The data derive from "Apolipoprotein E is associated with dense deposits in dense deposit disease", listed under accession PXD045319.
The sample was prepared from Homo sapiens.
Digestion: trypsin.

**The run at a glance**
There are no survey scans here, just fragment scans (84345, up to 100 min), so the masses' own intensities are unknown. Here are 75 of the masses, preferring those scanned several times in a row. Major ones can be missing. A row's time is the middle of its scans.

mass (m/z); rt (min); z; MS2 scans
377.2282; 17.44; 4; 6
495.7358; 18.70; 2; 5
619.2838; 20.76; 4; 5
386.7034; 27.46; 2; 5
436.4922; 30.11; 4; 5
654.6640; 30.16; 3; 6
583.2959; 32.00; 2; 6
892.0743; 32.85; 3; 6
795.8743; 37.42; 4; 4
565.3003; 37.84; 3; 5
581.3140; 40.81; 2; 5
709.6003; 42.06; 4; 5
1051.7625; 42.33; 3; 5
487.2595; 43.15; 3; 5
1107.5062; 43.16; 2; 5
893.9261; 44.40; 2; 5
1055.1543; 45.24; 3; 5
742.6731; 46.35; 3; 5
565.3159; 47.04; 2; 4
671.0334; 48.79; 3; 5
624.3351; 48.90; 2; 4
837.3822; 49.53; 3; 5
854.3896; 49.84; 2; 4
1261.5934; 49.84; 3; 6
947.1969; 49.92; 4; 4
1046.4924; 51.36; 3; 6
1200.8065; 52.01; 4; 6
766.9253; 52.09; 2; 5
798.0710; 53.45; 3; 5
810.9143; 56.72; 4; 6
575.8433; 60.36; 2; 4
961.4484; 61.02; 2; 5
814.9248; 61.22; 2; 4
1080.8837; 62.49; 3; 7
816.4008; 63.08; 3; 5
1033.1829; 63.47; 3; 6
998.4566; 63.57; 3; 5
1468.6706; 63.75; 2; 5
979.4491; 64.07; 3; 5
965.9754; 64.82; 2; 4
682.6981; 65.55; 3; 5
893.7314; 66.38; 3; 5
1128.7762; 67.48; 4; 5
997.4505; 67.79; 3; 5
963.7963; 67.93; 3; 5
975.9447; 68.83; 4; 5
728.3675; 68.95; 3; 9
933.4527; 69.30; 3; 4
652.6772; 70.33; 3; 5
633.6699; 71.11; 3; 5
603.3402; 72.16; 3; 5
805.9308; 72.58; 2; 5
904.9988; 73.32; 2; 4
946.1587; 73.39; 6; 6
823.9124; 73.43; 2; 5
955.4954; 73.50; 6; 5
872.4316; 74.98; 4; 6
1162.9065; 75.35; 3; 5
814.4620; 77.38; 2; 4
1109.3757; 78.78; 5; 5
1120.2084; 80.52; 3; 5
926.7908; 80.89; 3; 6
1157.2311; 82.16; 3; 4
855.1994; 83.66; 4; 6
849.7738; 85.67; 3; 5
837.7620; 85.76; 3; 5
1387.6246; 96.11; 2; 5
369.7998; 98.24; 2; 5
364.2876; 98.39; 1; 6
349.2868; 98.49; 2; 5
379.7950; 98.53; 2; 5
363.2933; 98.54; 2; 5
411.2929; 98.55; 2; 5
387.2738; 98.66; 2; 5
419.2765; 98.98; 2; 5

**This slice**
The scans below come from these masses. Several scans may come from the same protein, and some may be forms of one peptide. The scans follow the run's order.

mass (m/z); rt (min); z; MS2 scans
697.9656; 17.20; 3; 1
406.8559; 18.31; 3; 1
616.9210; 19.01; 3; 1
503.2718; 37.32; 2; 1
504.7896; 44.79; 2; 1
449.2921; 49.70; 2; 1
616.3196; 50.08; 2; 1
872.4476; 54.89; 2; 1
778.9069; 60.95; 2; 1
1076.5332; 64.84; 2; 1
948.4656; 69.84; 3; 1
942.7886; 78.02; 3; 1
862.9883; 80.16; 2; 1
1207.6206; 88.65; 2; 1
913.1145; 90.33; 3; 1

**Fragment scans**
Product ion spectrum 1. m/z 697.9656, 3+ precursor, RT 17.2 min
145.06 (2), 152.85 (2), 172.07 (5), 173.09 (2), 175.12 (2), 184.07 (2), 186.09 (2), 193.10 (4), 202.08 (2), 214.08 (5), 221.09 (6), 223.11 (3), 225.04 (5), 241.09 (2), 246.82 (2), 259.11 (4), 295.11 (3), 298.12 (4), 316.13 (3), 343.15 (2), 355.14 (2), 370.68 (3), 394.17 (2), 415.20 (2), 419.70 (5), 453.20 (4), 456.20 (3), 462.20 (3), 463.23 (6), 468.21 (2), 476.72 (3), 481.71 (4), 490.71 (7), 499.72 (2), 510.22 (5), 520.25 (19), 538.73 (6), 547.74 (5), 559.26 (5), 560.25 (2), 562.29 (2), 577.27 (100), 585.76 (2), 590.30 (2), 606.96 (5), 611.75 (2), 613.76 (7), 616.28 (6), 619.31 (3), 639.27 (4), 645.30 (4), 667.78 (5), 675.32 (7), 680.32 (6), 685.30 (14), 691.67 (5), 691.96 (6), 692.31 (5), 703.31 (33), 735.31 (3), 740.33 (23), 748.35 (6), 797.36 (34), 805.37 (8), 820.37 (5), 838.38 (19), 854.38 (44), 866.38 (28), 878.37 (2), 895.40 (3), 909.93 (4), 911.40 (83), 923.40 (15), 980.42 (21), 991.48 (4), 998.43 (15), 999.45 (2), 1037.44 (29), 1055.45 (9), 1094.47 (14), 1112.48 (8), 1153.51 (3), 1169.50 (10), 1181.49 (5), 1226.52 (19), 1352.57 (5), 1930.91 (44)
Assignments: 175.12 is y1 +R, 463.23 is y5, 520.25 is y6 +G, 577.27 is y7 +G, 740.33 is y8 +Y, 370.68 is y8++, 797.36 is y9 +G, 854.38 is y10 +G, 911.40 is y11 +G, 456.20 is y11++, 998.43 is y12 +S, 499.72 is y12++, 1055.45 is y13 +G, 1112.48 is y14 +G, 1169.50 is y15 +G, 1226.52 is y16 +G, 613.76 is y16++, 145.06 is b2 +GS, 415.20 is b5 +RGG, 559.26 is b7 +SG, 616.28 is b8 +G, 703.31 is b9 +S, 866.38 is b10 +Y, 923.40 is b11 +G, 462.20 is b11++, 980.42 is b12 +G, 490.71 is b12++, 1037.44 is b13 +G, 1094.47 is b14 +G, 547.74 is b14++, 1181.49 is b15 +S, 1352.57 is b18 +GGG, 223.11 is y5-H2O++, 560.25 is y7-NH3, 685.30 is b9-H2O, 343.15 is b9-H2O++, 453.20 is b11-H2O++, 481.71 is b12-H2O++, 510.22 is b13-H2O++, 538.73 is b14-H2O++, 639.27 is b17-H2O++, 667.78 is b18-H2O++, 878.37 is b23-H2O++, 675.32 is a9, 838.38 is a10, 1153.51 is a15, 691.96 is precursor-H2O+++, 172.07 is int GGG, 202.08 is int GGS, 259.11 is int GGSG
Match: GSRGGSGGSYGGGGSGGGYGGGSGSR
ID confidence: 99%
From: Keratin, type I cytoskeletal 9 (KRT9, P35527) (or a close relative), a common contaminant

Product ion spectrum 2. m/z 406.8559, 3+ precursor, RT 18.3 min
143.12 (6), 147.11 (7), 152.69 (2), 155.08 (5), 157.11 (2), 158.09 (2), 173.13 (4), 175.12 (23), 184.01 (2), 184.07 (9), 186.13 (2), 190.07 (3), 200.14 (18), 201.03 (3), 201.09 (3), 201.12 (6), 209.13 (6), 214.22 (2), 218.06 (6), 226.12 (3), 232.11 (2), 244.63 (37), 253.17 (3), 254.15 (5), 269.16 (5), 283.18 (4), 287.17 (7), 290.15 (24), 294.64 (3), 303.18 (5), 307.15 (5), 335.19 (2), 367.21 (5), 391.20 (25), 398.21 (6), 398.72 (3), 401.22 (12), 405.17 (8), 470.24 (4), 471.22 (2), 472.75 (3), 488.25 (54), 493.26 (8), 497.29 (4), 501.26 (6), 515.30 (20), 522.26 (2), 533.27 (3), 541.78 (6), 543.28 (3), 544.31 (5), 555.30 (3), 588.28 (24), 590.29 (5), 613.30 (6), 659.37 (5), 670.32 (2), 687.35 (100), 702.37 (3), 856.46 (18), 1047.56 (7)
Assignments: 175.12 is y1 +R, 290.15 is y2 +D, 405.17 is y3 +N[+0.9840], 533.27 is y4 +K, 590.29 is y5 +G, 687.35 is y6 +P, 472.75 is y9++ +SGL, 501.26 is y10++ +G, 218.06 is b2 +GC[+57.0215], 157.11 is y1-H2O, 158.09 is y1-NH3, 670.32 is y6-NH3, 190.07 is a2, 283.18 is int PGK, 398.21 is int PGKN[+0.9840]
Match: GC[+57.0215]GSGLPGKN[+0.9840]DR
ID confidence: 99%
From: Ly6/PLAUR domain-containing protein 3 (LYPD3, O95274)

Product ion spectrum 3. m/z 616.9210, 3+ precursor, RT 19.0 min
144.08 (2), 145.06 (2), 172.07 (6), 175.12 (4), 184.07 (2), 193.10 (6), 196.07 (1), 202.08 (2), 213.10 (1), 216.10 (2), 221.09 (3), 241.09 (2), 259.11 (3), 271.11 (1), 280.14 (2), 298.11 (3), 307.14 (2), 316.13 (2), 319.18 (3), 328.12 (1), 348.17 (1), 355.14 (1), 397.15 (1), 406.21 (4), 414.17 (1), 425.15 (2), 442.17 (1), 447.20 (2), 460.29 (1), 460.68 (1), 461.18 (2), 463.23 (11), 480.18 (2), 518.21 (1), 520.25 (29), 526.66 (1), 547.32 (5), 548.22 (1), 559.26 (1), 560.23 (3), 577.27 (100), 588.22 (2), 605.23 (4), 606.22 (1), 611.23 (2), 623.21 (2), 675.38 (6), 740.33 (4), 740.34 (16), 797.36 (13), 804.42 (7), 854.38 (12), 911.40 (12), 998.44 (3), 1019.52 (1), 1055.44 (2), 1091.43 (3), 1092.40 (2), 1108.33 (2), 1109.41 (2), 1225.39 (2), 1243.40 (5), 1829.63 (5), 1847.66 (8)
Relative to scan 1, the neutral mass is about 243.13 Da lighter. The peaks in common include that scan's y5, y6, y7, y8, y9, y10, y11 and y12. Moved by the same mass: scan 1's b5 to 172.07 (b2 here), b7 to 316.13 (b4 here).
Assignments: 175.12 is y1 +R, 319.18 is y3 +GS, 406.21 is y4 +S, 463.23 is y5 +G, 520.25 is y6 +G, 577.27 is y7 +G, 740.33 is y8 +Y, 797.36 is y9 +G, 854.38 is y10 +G, 911.40 is y11 +G, 998.44 is y12 +S, 172.07 is b2 +[+57.0215]-GG, 259.11 is b3 +S, 316.13 is b4 +G, 559.26 is y7-H2O, 280.14 is y7-H2O++, 447.20 is y11-H2O++, 548.22 is y14-NH3++, 241.09 is b3-H2O, 298.11 is b4-H2O, 355.14 is b5-H2O, 442.17 is b6-H2O, 605.23 is b7-H2O, 1091.43 is b15-H2O, 144.08 is a2, 145.06 is int GS, 184.07 is int GSG-H2O, 193.10 is int YG-CO, 202.08 is int GSG, 221.09 is int YG
Match: [+57.0215]-GGSGGSYGGGGSGGGYGGGSGSR
ID confidence: 60%
From: Keratin, type I cytoskeletal 9 (KRT9, P35527) (or a close relative), a common contaminant, if the peptide is right

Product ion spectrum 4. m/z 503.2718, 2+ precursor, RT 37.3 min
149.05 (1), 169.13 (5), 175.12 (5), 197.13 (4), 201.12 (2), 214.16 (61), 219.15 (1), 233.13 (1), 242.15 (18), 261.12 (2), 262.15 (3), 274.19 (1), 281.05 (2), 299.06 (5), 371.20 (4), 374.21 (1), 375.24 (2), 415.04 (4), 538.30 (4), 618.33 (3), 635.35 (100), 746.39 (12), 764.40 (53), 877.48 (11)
Assignments: 635.35 is y6, 764.40 is y7 +Q[+0.9840], 242.15 is b2 +LQ, 371.20 is b3 +Q[+0.9840], 618.33 is y6-NH3, 214.16 is a2
Match: LQQ[+0.9840]NLFGGK
ID confidence: 25%
Lower-ranked matches: LQEAELFR (20%)
More than one peptide fits the precursor and some of the fragments.
From: Thyroglobulin (TG, P01266), if the peptide is right

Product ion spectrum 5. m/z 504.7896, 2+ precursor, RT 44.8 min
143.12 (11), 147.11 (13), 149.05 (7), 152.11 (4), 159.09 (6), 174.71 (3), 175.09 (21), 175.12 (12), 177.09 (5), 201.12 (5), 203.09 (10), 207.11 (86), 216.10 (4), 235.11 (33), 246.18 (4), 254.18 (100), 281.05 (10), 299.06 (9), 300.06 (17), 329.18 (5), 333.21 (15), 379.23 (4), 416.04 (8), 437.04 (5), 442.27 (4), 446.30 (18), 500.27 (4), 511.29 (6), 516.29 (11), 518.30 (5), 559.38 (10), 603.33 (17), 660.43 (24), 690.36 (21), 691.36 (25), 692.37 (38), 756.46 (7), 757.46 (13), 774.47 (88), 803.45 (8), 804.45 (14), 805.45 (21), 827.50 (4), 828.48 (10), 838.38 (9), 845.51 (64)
Assignments: 147.11 is y1 +K, 246.18 is y2 +V, 333.21 is y3 +S, 446.30 is y4 +L, 559.38 is y5 +L, 660.43 is y6 +T, 774.47 is y7 +N, 845.51 is y8 +A, 235.11 is b2 +YA, 756.46 is y7-H2O, 757.46 is y7-NH3, 379.23 is y7-NH3++, 827.50 is y8-H2O, 828.48 is y8-NH3, 207.11 is a2, 201.12 is int LS, 216.10 is int NT, 329.18 is int NTL, 442.27 is int NTLL
Match: YANTLLSVK
ID confidence: 99%
From: Ras GTPase-activating-like protein IQGAP2 (IQGAP2, Q13576)

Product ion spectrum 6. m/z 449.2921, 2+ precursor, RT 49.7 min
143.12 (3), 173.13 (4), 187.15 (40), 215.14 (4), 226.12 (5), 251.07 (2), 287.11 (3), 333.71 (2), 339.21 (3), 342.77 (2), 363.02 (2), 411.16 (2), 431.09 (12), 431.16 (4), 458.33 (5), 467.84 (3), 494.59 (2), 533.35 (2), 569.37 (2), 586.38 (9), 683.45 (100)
Assignments: 586.38 is y5, 683.45 is y6 +P, 215.14 is b2 +TI, 569.37 is y5-NH3, 333.71 is y6-NH3++, 187.15 is a2
Match: TIPVLQVK
ID confidence: 70%
From: KN motif and ankyrin repeat domain-containing protein 1 (KANK1, Q14678), if the peptide is right

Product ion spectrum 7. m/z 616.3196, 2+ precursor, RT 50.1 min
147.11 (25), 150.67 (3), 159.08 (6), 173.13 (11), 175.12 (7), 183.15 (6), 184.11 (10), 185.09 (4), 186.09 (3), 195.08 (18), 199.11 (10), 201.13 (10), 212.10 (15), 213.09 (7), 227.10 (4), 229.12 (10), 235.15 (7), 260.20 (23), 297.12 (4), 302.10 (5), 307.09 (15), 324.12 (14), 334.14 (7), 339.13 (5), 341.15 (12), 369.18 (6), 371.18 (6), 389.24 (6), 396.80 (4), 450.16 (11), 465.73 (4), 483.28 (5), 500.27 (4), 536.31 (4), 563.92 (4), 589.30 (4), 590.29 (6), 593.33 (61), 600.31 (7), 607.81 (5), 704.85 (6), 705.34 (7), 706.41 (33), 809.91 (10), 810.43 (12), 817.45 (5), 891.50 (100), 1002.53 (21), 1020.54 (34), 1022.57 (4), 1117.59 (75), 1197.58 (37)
Assignments: 147.11 is y1 +K, 260.20 is y2 +L, 389.24 is y3 +E, 536.31 is y4 +F, 593.33 is y5 +G, 706.41 is y6 +L, 891.50 is y8 +GQ, 1020.54 is y9 +E, 1117.59 is y10 +P, 212.10 is b2 +NP, 341.15 is b3 +E, 817.45 is y7-NH3, 1002.53 is y9-H2O, 195.08 is b2-NH3, 324.12 is b3-NH3, 184.11 is a2, 607.81 is precursor-NH3++, 186.09 is int GQ, 199.11 is int PE-CO, 227.10 is int PE
Match: NPEGQLGFELK
ID confidence: 99%
From: Membrane-associated guanylate kinase, WW and PDZ domain-containing protein 2 (MAGI2, Q86UL8)

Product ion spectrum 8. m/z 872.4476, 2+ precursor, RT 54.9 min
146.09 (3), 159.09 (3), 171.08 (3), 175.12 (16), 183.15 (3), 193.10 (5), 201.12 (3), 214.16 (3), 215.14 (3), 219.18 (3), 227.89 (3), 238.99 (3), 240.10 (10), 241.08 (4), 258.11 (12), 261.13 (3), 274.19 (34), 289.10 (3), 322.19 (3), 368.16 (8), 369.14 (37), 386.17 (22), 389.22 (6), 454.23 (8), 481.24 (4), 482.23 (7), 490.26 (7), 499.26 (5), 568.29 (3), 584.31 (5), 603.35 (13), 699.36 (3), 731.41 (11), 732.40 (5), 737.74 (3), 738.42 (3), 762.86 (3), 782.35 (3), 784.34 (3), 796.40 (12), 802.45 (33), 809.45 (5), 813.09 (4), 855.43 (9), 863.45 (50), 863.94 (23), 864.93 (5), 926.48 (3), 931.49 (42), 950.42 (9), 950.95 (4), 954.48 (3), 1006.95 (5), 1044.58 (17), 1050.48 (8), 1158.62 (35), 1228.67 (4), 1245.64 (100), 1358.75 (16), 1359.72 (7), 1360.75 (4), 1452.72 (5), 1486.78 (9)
Assignments: 175.12 is y1 +R, 274.19 is y2 +V, 389.22 is y3 +D, 490.26 is y4 +T, 603.35 is y5 +I, 731.41 is y6 +Q, 802.45 is y7 +A, 931.49 is y8 +E, 1044.58 is y9 +L, 1158.62 is y10 +N, 1245.64 is y11 +S, 1358.75 is y12 +I, 1486.78 is y13 +Q, 258.11 is b2 +QE, 386.17 is b3 +Q, 499.26 is b4 +I, 240.10 is b2-H2O, 241.08 is b2-NH3, 368.16 is b3-H2O, 369.14 is b3-NH3, 481.24 is b4-H2O, 482.23 is b4-NH3, 568.29 is b5-H2O, 796.40 is b7-NH3, 1452.72 is b13-H2O, 863.45 is precursor-H2O++, 863.94 is precursor-NH3++, 201.12 is int IS, 215.14 is int IT
Match: QEQISNLEAQITDVR
ID confidence: 99%
From: Keratin, type I cytoskeletal 9 (KRT9, P35527) (or a close relative), a common contaminant

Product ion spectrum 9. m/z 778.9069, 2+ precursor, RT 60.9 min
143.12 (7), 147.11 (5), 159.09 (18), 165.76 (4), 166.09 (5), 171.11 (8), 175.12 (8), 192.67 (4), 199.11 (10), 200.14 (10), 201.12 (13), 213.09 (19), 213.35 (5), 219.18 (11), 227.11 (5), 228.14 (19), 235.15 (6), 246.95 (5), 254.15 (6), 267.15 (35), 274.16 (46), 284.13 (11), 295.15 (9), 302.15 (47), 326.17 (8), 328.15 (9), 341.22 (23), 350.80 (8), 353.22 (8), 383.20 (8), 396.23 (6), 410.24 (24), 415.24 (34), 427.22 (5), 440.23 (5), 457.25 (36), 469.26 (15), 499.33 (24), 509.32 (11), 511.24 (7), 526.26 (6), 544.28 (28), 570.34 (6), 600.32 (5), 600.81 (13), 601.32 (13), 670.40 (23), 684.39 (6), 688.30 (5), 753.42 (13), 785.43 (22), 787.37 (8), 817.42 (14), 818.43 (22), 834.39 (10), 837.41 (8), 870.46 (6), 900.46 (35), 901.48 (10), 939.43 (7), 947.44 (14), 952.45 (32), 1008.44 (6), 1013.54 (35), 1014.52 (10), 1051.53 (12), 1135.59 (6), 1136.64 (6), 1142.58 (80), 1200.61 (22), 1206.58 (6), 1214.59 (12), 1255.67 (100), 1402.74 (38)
Assignments: 175.12 is y1 +R, 457.25 is y4 +PAN, 570.34 is y5 +L, 785.43 is y7 +TN, 900.46 is y8 +D, 1013.54 is y9 +L, 1142.58 is y10 +E, 1255.67 is y11 +L, 1402.74 is y12 +F, 302.15 is b2 +[+57.0215]-PF, 415.24 is b3 +L, 544.28 is b4 +E, 440.23 is y4-NH3, 526.26 is b4-H2O, 274.16 is a2, 200.14 is int NL-CO, 228.14 is int NL, 396.23 is int NLPA
Match: [+57.0215]-PFLELDTNLPANR
ID confidence: 80%
From: D-dopachrome decarboxylase (DDT, P30046) (or a close relative), if the peptide is right

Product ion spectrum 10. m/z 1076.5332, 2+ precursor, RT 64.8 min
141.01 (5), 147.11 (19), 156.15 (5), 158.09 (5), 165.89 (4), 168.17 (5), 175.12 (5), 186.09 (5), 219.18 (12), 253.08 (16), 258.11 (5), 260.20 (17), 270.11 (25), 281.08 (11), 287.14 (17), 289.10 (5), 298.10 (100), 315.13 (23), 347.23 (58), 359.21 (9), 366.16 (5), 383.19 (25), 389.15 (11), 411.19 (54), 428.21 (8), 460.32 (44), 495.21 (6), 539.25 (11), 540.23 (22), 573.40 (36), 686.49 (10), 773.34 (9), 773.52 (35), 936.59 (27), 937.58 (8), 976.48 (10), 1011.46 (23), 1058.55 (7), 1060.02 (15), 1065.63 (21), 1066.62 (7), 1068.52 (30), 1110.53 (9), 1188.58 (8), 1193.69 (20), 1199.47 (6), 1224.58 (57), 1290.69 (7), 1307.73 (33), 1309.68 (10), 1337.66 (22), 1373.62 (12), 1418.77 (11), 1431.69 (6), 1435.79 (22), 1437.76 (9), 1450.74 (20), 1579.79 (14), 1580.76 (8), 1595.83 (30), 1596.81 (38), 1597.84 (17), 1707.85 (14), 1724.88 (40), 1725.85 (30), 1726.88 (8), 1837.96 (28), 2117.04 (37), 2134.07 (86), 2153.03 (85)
Assignments: 147.11 is y1 +K, 260.20 is y2 +I, 347.23 is y3 +S, 460.32 is y4 +L, 573.40 is y5 +L, 686.49 is y6 +L, 773.52 is y7 +S, 936.59 is y8 +Y, 1065.63 is y9 +E, 1193.69 is y10 +Q, 1307.73 is y11 +N, 1435.79 is y12 +Q, 1595.83 is y13 +C[+57.0215], 1724.88 is y14 +E, 1837.96 is y15 +I, 315.13 is b2 +QE[+57.0215], 428.21 is b3 +I, 1290.69 is y11-NH3, 1418.77 is y12-NH3, 1707.85 is y14-NH3, 298.10 is b2-NH3, 411.19 is b3-NH3, 539.25 is b4-H2O, 540.23 is b4-NH3, 1199.47 is b9-NH3, 287.14 is a2, 289.10 is int C[+57.0215]Q
Match: QE[+57.0215]IEC[+57.0215]QNQEYSLLLSIK
ID confidence: 30%
Lower-ranked matches: [+57.0215]-QEIEC[+57.0215]QNQEYSLLLSIK (10%)
Same sequence; the site is what is uncertain.
From: Keratin, type I cytoskeletal 9 (KRT9, P35527) (or a close relative), a common contaminant, if the peptide is right

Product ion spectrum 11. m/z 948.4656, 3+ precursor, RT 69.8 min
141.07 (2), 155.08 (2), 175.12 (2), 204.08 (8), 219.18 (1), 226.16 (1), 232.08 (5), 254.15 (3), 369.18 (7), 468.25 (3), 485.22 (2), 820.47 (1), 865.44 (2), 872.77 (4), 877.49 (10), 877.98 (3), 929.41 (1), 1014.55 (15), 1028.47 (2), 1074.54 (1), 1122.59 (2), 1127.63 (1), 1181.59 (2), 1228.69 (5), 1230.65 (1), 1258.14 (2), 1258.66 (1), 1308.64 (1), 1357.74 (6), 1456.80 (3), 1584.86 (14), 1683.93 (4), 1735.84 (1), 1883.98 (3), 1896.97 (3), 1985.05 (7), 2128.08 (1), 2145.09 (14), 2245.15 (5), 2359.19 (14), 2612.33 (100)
Assignments: 175.12 is y1 +R, 820.47 is y7, 877.49 is y8 +G, 1014.55 is y9 +H, 1228.69 is y11 +TI, 1357.74 is y12 +E, 1456.80 is y13 +V, 1584.86 is y15 +GA, 1683.93 is y16 +V, 877.98 is y17++ +A, 1985.05 is y19 +TE, 2145.09 is y20 +C[+57.0215], 1122.59 is y21++ +V, 2359.19 is y22 +D, 1258.14 is y24++ +GV, 2612.33 is y25 +P, 232.08 is b2 +C[+57.0215]A, 485.22 is b5 +PGV, 2128.08 is y20-NH3, 204.08 is a2, 155.08 is int PG, 254.15 is int PGV, 369.18 is int PGVD, 468.25 is int PGVDV
Match: C[+57.0215]APGVDVC[+57.0215]TEAVGAVETIHGQFSLAVR
ID confidence: 99%
From: Ly6/PLAUR domain-containing protein 3 (LYPD3, O95274)

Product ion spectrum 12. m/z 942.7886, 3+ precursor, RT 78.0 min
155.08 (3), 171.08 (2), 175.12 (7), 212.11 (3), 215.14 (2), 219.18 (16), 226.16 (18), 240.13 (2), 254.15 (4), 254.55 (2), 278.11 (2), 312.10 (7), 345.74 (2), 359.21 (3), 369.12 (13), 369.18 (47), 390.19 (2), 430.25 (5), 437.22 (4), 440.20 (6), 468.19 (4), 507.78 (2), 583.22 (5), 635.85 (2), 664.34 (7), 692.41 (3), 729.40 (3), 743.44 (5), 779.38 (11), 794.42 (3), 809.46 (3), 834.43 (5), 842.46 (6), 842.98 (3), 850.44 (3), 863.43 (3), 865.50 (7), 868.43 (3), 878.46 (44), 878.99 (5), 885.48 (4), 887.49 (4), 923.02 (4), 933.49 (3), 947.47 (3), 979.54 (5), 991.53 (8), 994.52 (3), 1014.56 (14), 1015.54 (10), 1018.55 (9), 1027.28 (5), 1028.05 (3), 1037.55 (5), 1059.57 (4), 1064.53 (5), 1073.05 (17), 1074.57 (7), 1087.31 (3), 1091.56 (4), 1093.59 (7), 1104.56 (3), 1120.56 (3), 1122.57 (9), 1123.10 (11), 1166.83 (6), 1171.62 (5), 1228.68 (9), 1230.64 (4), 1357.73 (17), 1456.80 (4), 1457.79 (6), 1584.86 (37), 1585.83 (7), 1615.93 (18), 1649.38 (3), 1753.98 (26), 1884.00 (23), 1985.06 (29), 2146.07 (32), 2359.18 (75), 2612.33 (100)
Relative to scan 11, the neutral mass is about 17.03 Da lighter. The peaks in common include that scan's y11, y12, y13, y15, y19, y21++, y22 and y25. Moved by the same mass: scan 11's b5 to 468.19.
Assignments: 175.12 is y1 +R, 692.41 is y6, 1014.56 is y9 +HGQ, 507.78 is y9++, 1228.68 is y11 +TI, 1357.73 is y12 +E, 1456.80 is y13 +V, 1584.86 is y15 +GA, 842.46 is y16++ +V, 1884.00 is y18 +EA, 1985.06 is y19 +T, 1073.05 is y20++ +C[+57.0215], 1122.57 is y21++ +V, 2359.18 is y22 +D, 2612.33 is y25 +PGV, 312.10 is b3 +C[+39.9949]AP, 369.12 is b4 +G, 468.19 is b5 +V, 583.22 is b6 +D, 430.25 is y8-H2O++, 933.49 is y18-H2O++, 1064.53 is y20-NH3++, 440.20 is a5, 155.08 is int PG, 215.14 is int TI, 254.15 is int PGV, 369.18 is int PGVD
Match: C[+39.9949]APGVDVC[+57.0215]TEAVGAVETIHGQFSLAVR
ID confidence: 70%
From: Ly6/PLAUR domain-containing protein 3 (LYPD3, O95274), if the peptide is right

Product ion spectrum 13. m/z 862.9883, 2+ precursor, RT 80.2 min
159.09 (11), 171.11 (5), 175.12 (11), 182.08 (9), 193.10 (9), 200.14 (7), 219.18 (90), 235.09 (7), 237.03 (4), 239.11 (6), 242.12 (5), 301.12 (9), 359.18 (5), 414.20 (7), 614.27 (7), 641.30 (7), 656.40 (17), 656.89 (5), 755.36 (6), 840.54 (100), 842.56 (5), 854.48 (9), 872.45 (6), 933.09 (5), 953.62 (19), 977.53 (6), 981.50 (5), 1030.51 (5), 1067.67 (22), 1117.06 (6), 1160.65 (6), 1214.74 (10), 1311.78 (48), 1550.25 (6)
Assignments: 175.12 is y1 +R, 840.54 is y7, 953.62 is y8 +L, 1067.67 is y9 +N, 1214.74 is y10 +F, 1311.78 is y11 +P, 656.40 is y11++, 171.11 is b2 +IG, 414.20 is b4 +EN, 641.30 is b6-NH3, 854.48 is precursor-NH3++, 301.12 is int GEN, 359.18 is int NPF
Match: IGENPFNLPLQTLIR
ID confidence: 99%
From: Tyrosine-protein kinase receptor TYRO3 (TYRO3, Q06418)

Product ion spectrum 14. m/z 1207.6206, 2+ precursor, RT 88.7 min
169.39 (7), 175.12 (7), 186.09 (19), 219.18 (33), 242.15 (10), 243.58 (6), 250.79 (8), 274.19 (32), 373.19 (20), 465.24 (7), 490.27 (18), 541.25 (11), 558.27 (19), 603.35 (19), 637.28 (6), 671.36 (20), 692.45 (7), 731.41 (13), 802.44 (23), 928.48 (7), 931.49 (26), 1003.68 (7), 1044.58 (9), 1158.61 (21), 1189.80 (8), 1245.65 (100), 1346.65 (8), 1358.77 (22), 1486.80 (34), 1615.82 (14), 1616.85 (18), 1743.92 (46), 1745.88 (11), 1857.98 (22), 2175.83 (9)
Compared with scan 8, the neutral mass is about 670.35 Da heavier. The peaks in common include scan 8's y5, y6, y7, y8, y9, y10, y11 and y13.
Assignments: 175.12 is y1 +R, 274.19 is y2 +V, 490.27 is y4 +TD, 603.35 is y5 +I, 731.41 is y6 +Q, 802.44 is y7 +A, 931.49 is y8 +E, 1044.58 is y9 +L, 1158.61 is y10 +N, 1245.65 is y11 +S, 1486.80 is y13 +QI, 1615.82 is y14 +E, 1743.92 is y15 +Q, 186.09 is b2 +GQ, 558.27 is b5 +LQM, 671.36 is b6 +I, 541.25 is b5-NH3, 242.15 is int QL, 373.19 is int LQM
Match: GQLQMIQEQISNLEAQITDVR
ID confidence: 99%
From: Keratin, type I cytoskeletal 9 (KRT9, P35527) (or a close relative), a common contaminant

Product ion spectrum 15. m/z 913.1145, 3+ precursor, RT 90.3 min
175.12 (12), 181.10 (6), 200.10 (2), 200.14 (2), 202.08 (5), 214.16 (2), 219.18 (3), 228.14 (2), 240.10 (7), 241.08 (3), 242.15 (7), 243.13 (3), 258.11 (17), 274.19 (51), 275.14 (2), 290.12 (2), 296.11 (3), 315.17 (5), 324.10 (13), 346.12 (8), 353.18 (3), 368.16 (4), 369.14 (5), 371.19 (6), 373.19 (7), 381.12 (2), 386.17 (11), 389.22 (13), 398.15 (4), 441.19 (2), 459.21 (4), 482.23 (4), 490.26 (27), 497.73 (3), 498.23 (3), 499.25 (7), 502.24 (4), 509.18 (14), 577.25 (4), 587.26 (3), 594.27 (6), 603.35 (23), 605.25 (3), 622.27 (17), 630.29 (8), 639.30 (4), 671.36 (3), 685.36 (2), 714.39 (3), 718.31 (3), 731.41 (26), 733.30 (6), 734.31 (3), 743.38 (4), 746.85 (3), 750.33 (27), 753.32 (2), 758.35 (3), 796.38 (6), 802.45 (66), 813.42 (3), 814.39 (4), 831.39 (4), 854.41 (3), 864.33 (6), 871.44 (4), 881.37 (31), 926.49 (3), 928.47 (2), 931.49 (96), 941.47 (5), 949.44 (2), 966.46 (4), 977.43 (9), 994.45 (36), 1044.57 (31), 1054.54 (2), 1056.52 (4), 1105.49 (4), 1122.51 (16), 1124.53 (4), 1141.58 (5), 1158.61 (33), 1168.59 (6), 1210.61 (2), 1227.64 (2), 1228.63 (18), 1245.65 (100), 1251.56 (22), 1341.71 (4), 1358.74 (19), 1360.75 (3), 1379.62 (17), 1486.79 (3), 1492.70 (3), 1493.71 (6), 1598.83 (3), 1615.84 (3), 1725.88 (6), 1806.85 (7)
Relative to scan 14, the neutral mass is about 323.10 Da heavier. Recurring here: scan 14's y6, y7, y8, y9, y10, y11, y13 and y14. Moved by the same mass: that scan's b2 to 509.18 (b4 here), b5 to 881.37 (b7 here), b6 to 994.45 (b8 here).
Assignments: 175.12 is y1 +R, 274.19 is y2 +V, 389.22 is y3 +D, 490.26 is y4 +T, 603.35 is y5 +I, 731.41 is y6 +Q, 802.45 is y7 +A, 931.49 is y8 +E, 1044.57 is y9 +L, 1158.61 is y10 +N, 1245.65 is y11 +S, 1358.74 is y12 +I, 1486.79 is y13 +Q, 1615.84 is y14 +E, 324.10 is b2 +YC[+57.0215], 381.12 is b3 +G, 509.18 is b4 +Q, 622.27 is b5 +L, 750.33 is b6 +Q, 881.37 is b7 +M, 994.45 is b8 +I, 1122.51 is b9 +Q, 1251.56 is b10 +E, 1379.62 is b11 +Q, 1492.70 is b12 +I, 1806.85 is b15 +SNL, 714.39 is y6-NH3, 1227.64 is y11-H2O, 1228.63 is y11-NH3, 1341.71 is y12-NH3, 671.36 is y12-NH3++, 1725.88 is y15-H2O, 605.25 is b5-NH3, 733.30 is b6-NH3, 864.33 is b7-NH3, 977.43 is b8-NH3, 1105.49 is b9-NH3, 296.11 is a2, 594.27 is a5, 966.46 is a8, 200.10 is int AQ, 200.14 is int NL-CO, 202.08 is int SN, 214.16 is int QL-CO, 228.14 is int NL, 240.10 is int QE-H2O, 242.15 is int QL, 258.11 is int QE, 315.17 is int ISN, 346.12 is int C[+57.0215]GQ, 353.18 is int IQE-H2O, 368.16 is int QEQ-H2O, 371.19 is int IQE, 373.19 is int LQM, 386.17 is int QEQ, 459.21 is int C[+57.0215]GQL, 499.25 is int IQEQ, 502.24 is int MIQE
Match: YC[+57.0215]GQLQMIQEQISNLEAQITDVR
ID confidence: 99%
From: Keratin, type I cytoskeletal 9 (KRT9, P35527) (or a close relative), a common contaminant

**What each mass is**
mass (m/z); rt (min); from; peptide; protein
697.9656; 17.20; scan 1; GSRGGSGGSYGGGGSGGGYGGGSGSR; KRT9 (or a close relative), a contaminant
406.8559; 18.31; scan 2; GC[+57.0215]GSGLPGKN[+0.9840]DR; LYPD3
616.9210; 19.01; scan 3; [+57.0215]-GGSGGSYGGGGSGGGYGGGSGSR (uncertain); KRT9 (or a close relative), a contaminant, if the peptide is right
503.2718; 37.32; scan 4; LQQ[+0.9840]NLFGGK (only a guess); TG, if the peptide is right
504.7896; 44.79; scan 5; YANTLLSVK; IQGAP2
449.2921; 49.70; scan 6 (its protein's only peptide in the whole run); TIPVLQVK (uncertain); KANK1, if the peptide is right (rests on one peptide)
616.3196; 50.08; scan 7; NPEGQLGFELK; MAGI2
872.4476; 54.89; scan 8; QEQISNLEAQITDVR; KRT9 (or a close relative), a contaminant
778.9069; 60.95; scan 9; [+57.0215]-PFLELDTNLPANR (uncertain); DDT (or a close relative), if the peptide is right
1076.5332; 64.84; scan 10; QE[+57.0215]IEC[+57.0215]QNQEYSLLLSIK (only a guess); KRT9 (or a close relative), a contaminant, if the peptide is right
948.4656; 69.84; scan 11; C[+57.0215]APGVDVC[+57.0215]TEAVGAVETIHGQFSLAVR; LYPD3
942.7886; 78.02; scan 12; C[+39.9949]APGVDVC[+57.0215]TEAVGAVETIHGQFSLAVR (uncertain); LYPD3, if the peptide is right
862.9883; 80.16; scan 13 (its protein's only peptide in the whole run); IGENPFNLPLQTLIR; TYRO3 (rests on one peptide)
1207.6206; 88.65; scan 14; GQLQMIQEQISNLEAQITDVR; KRT9 (or a close relative), a contaminant
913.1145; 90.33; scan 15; YC[+57.0215]GQLQMIQEQISNLEAQITDVR; KRT9 (or a close relative), a contaminant

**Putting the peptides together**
- Scans 1, 8, 14 and 15: 4 peptides of Keratin, type I cytoskeletal 9 (KRT9, P35527), a common contaminant. These scans cover residues 405-427 and 488-513 of its 623 residues. Scans 3 and 10 may belong here too.
- Scans 2 and 11: 2 peptides of Ly6/PLAUR domain-containing protein 3 (LYPD3, O95274). These scans cover residues 54-92 of its 346 residues. Scan 12 may belong here too.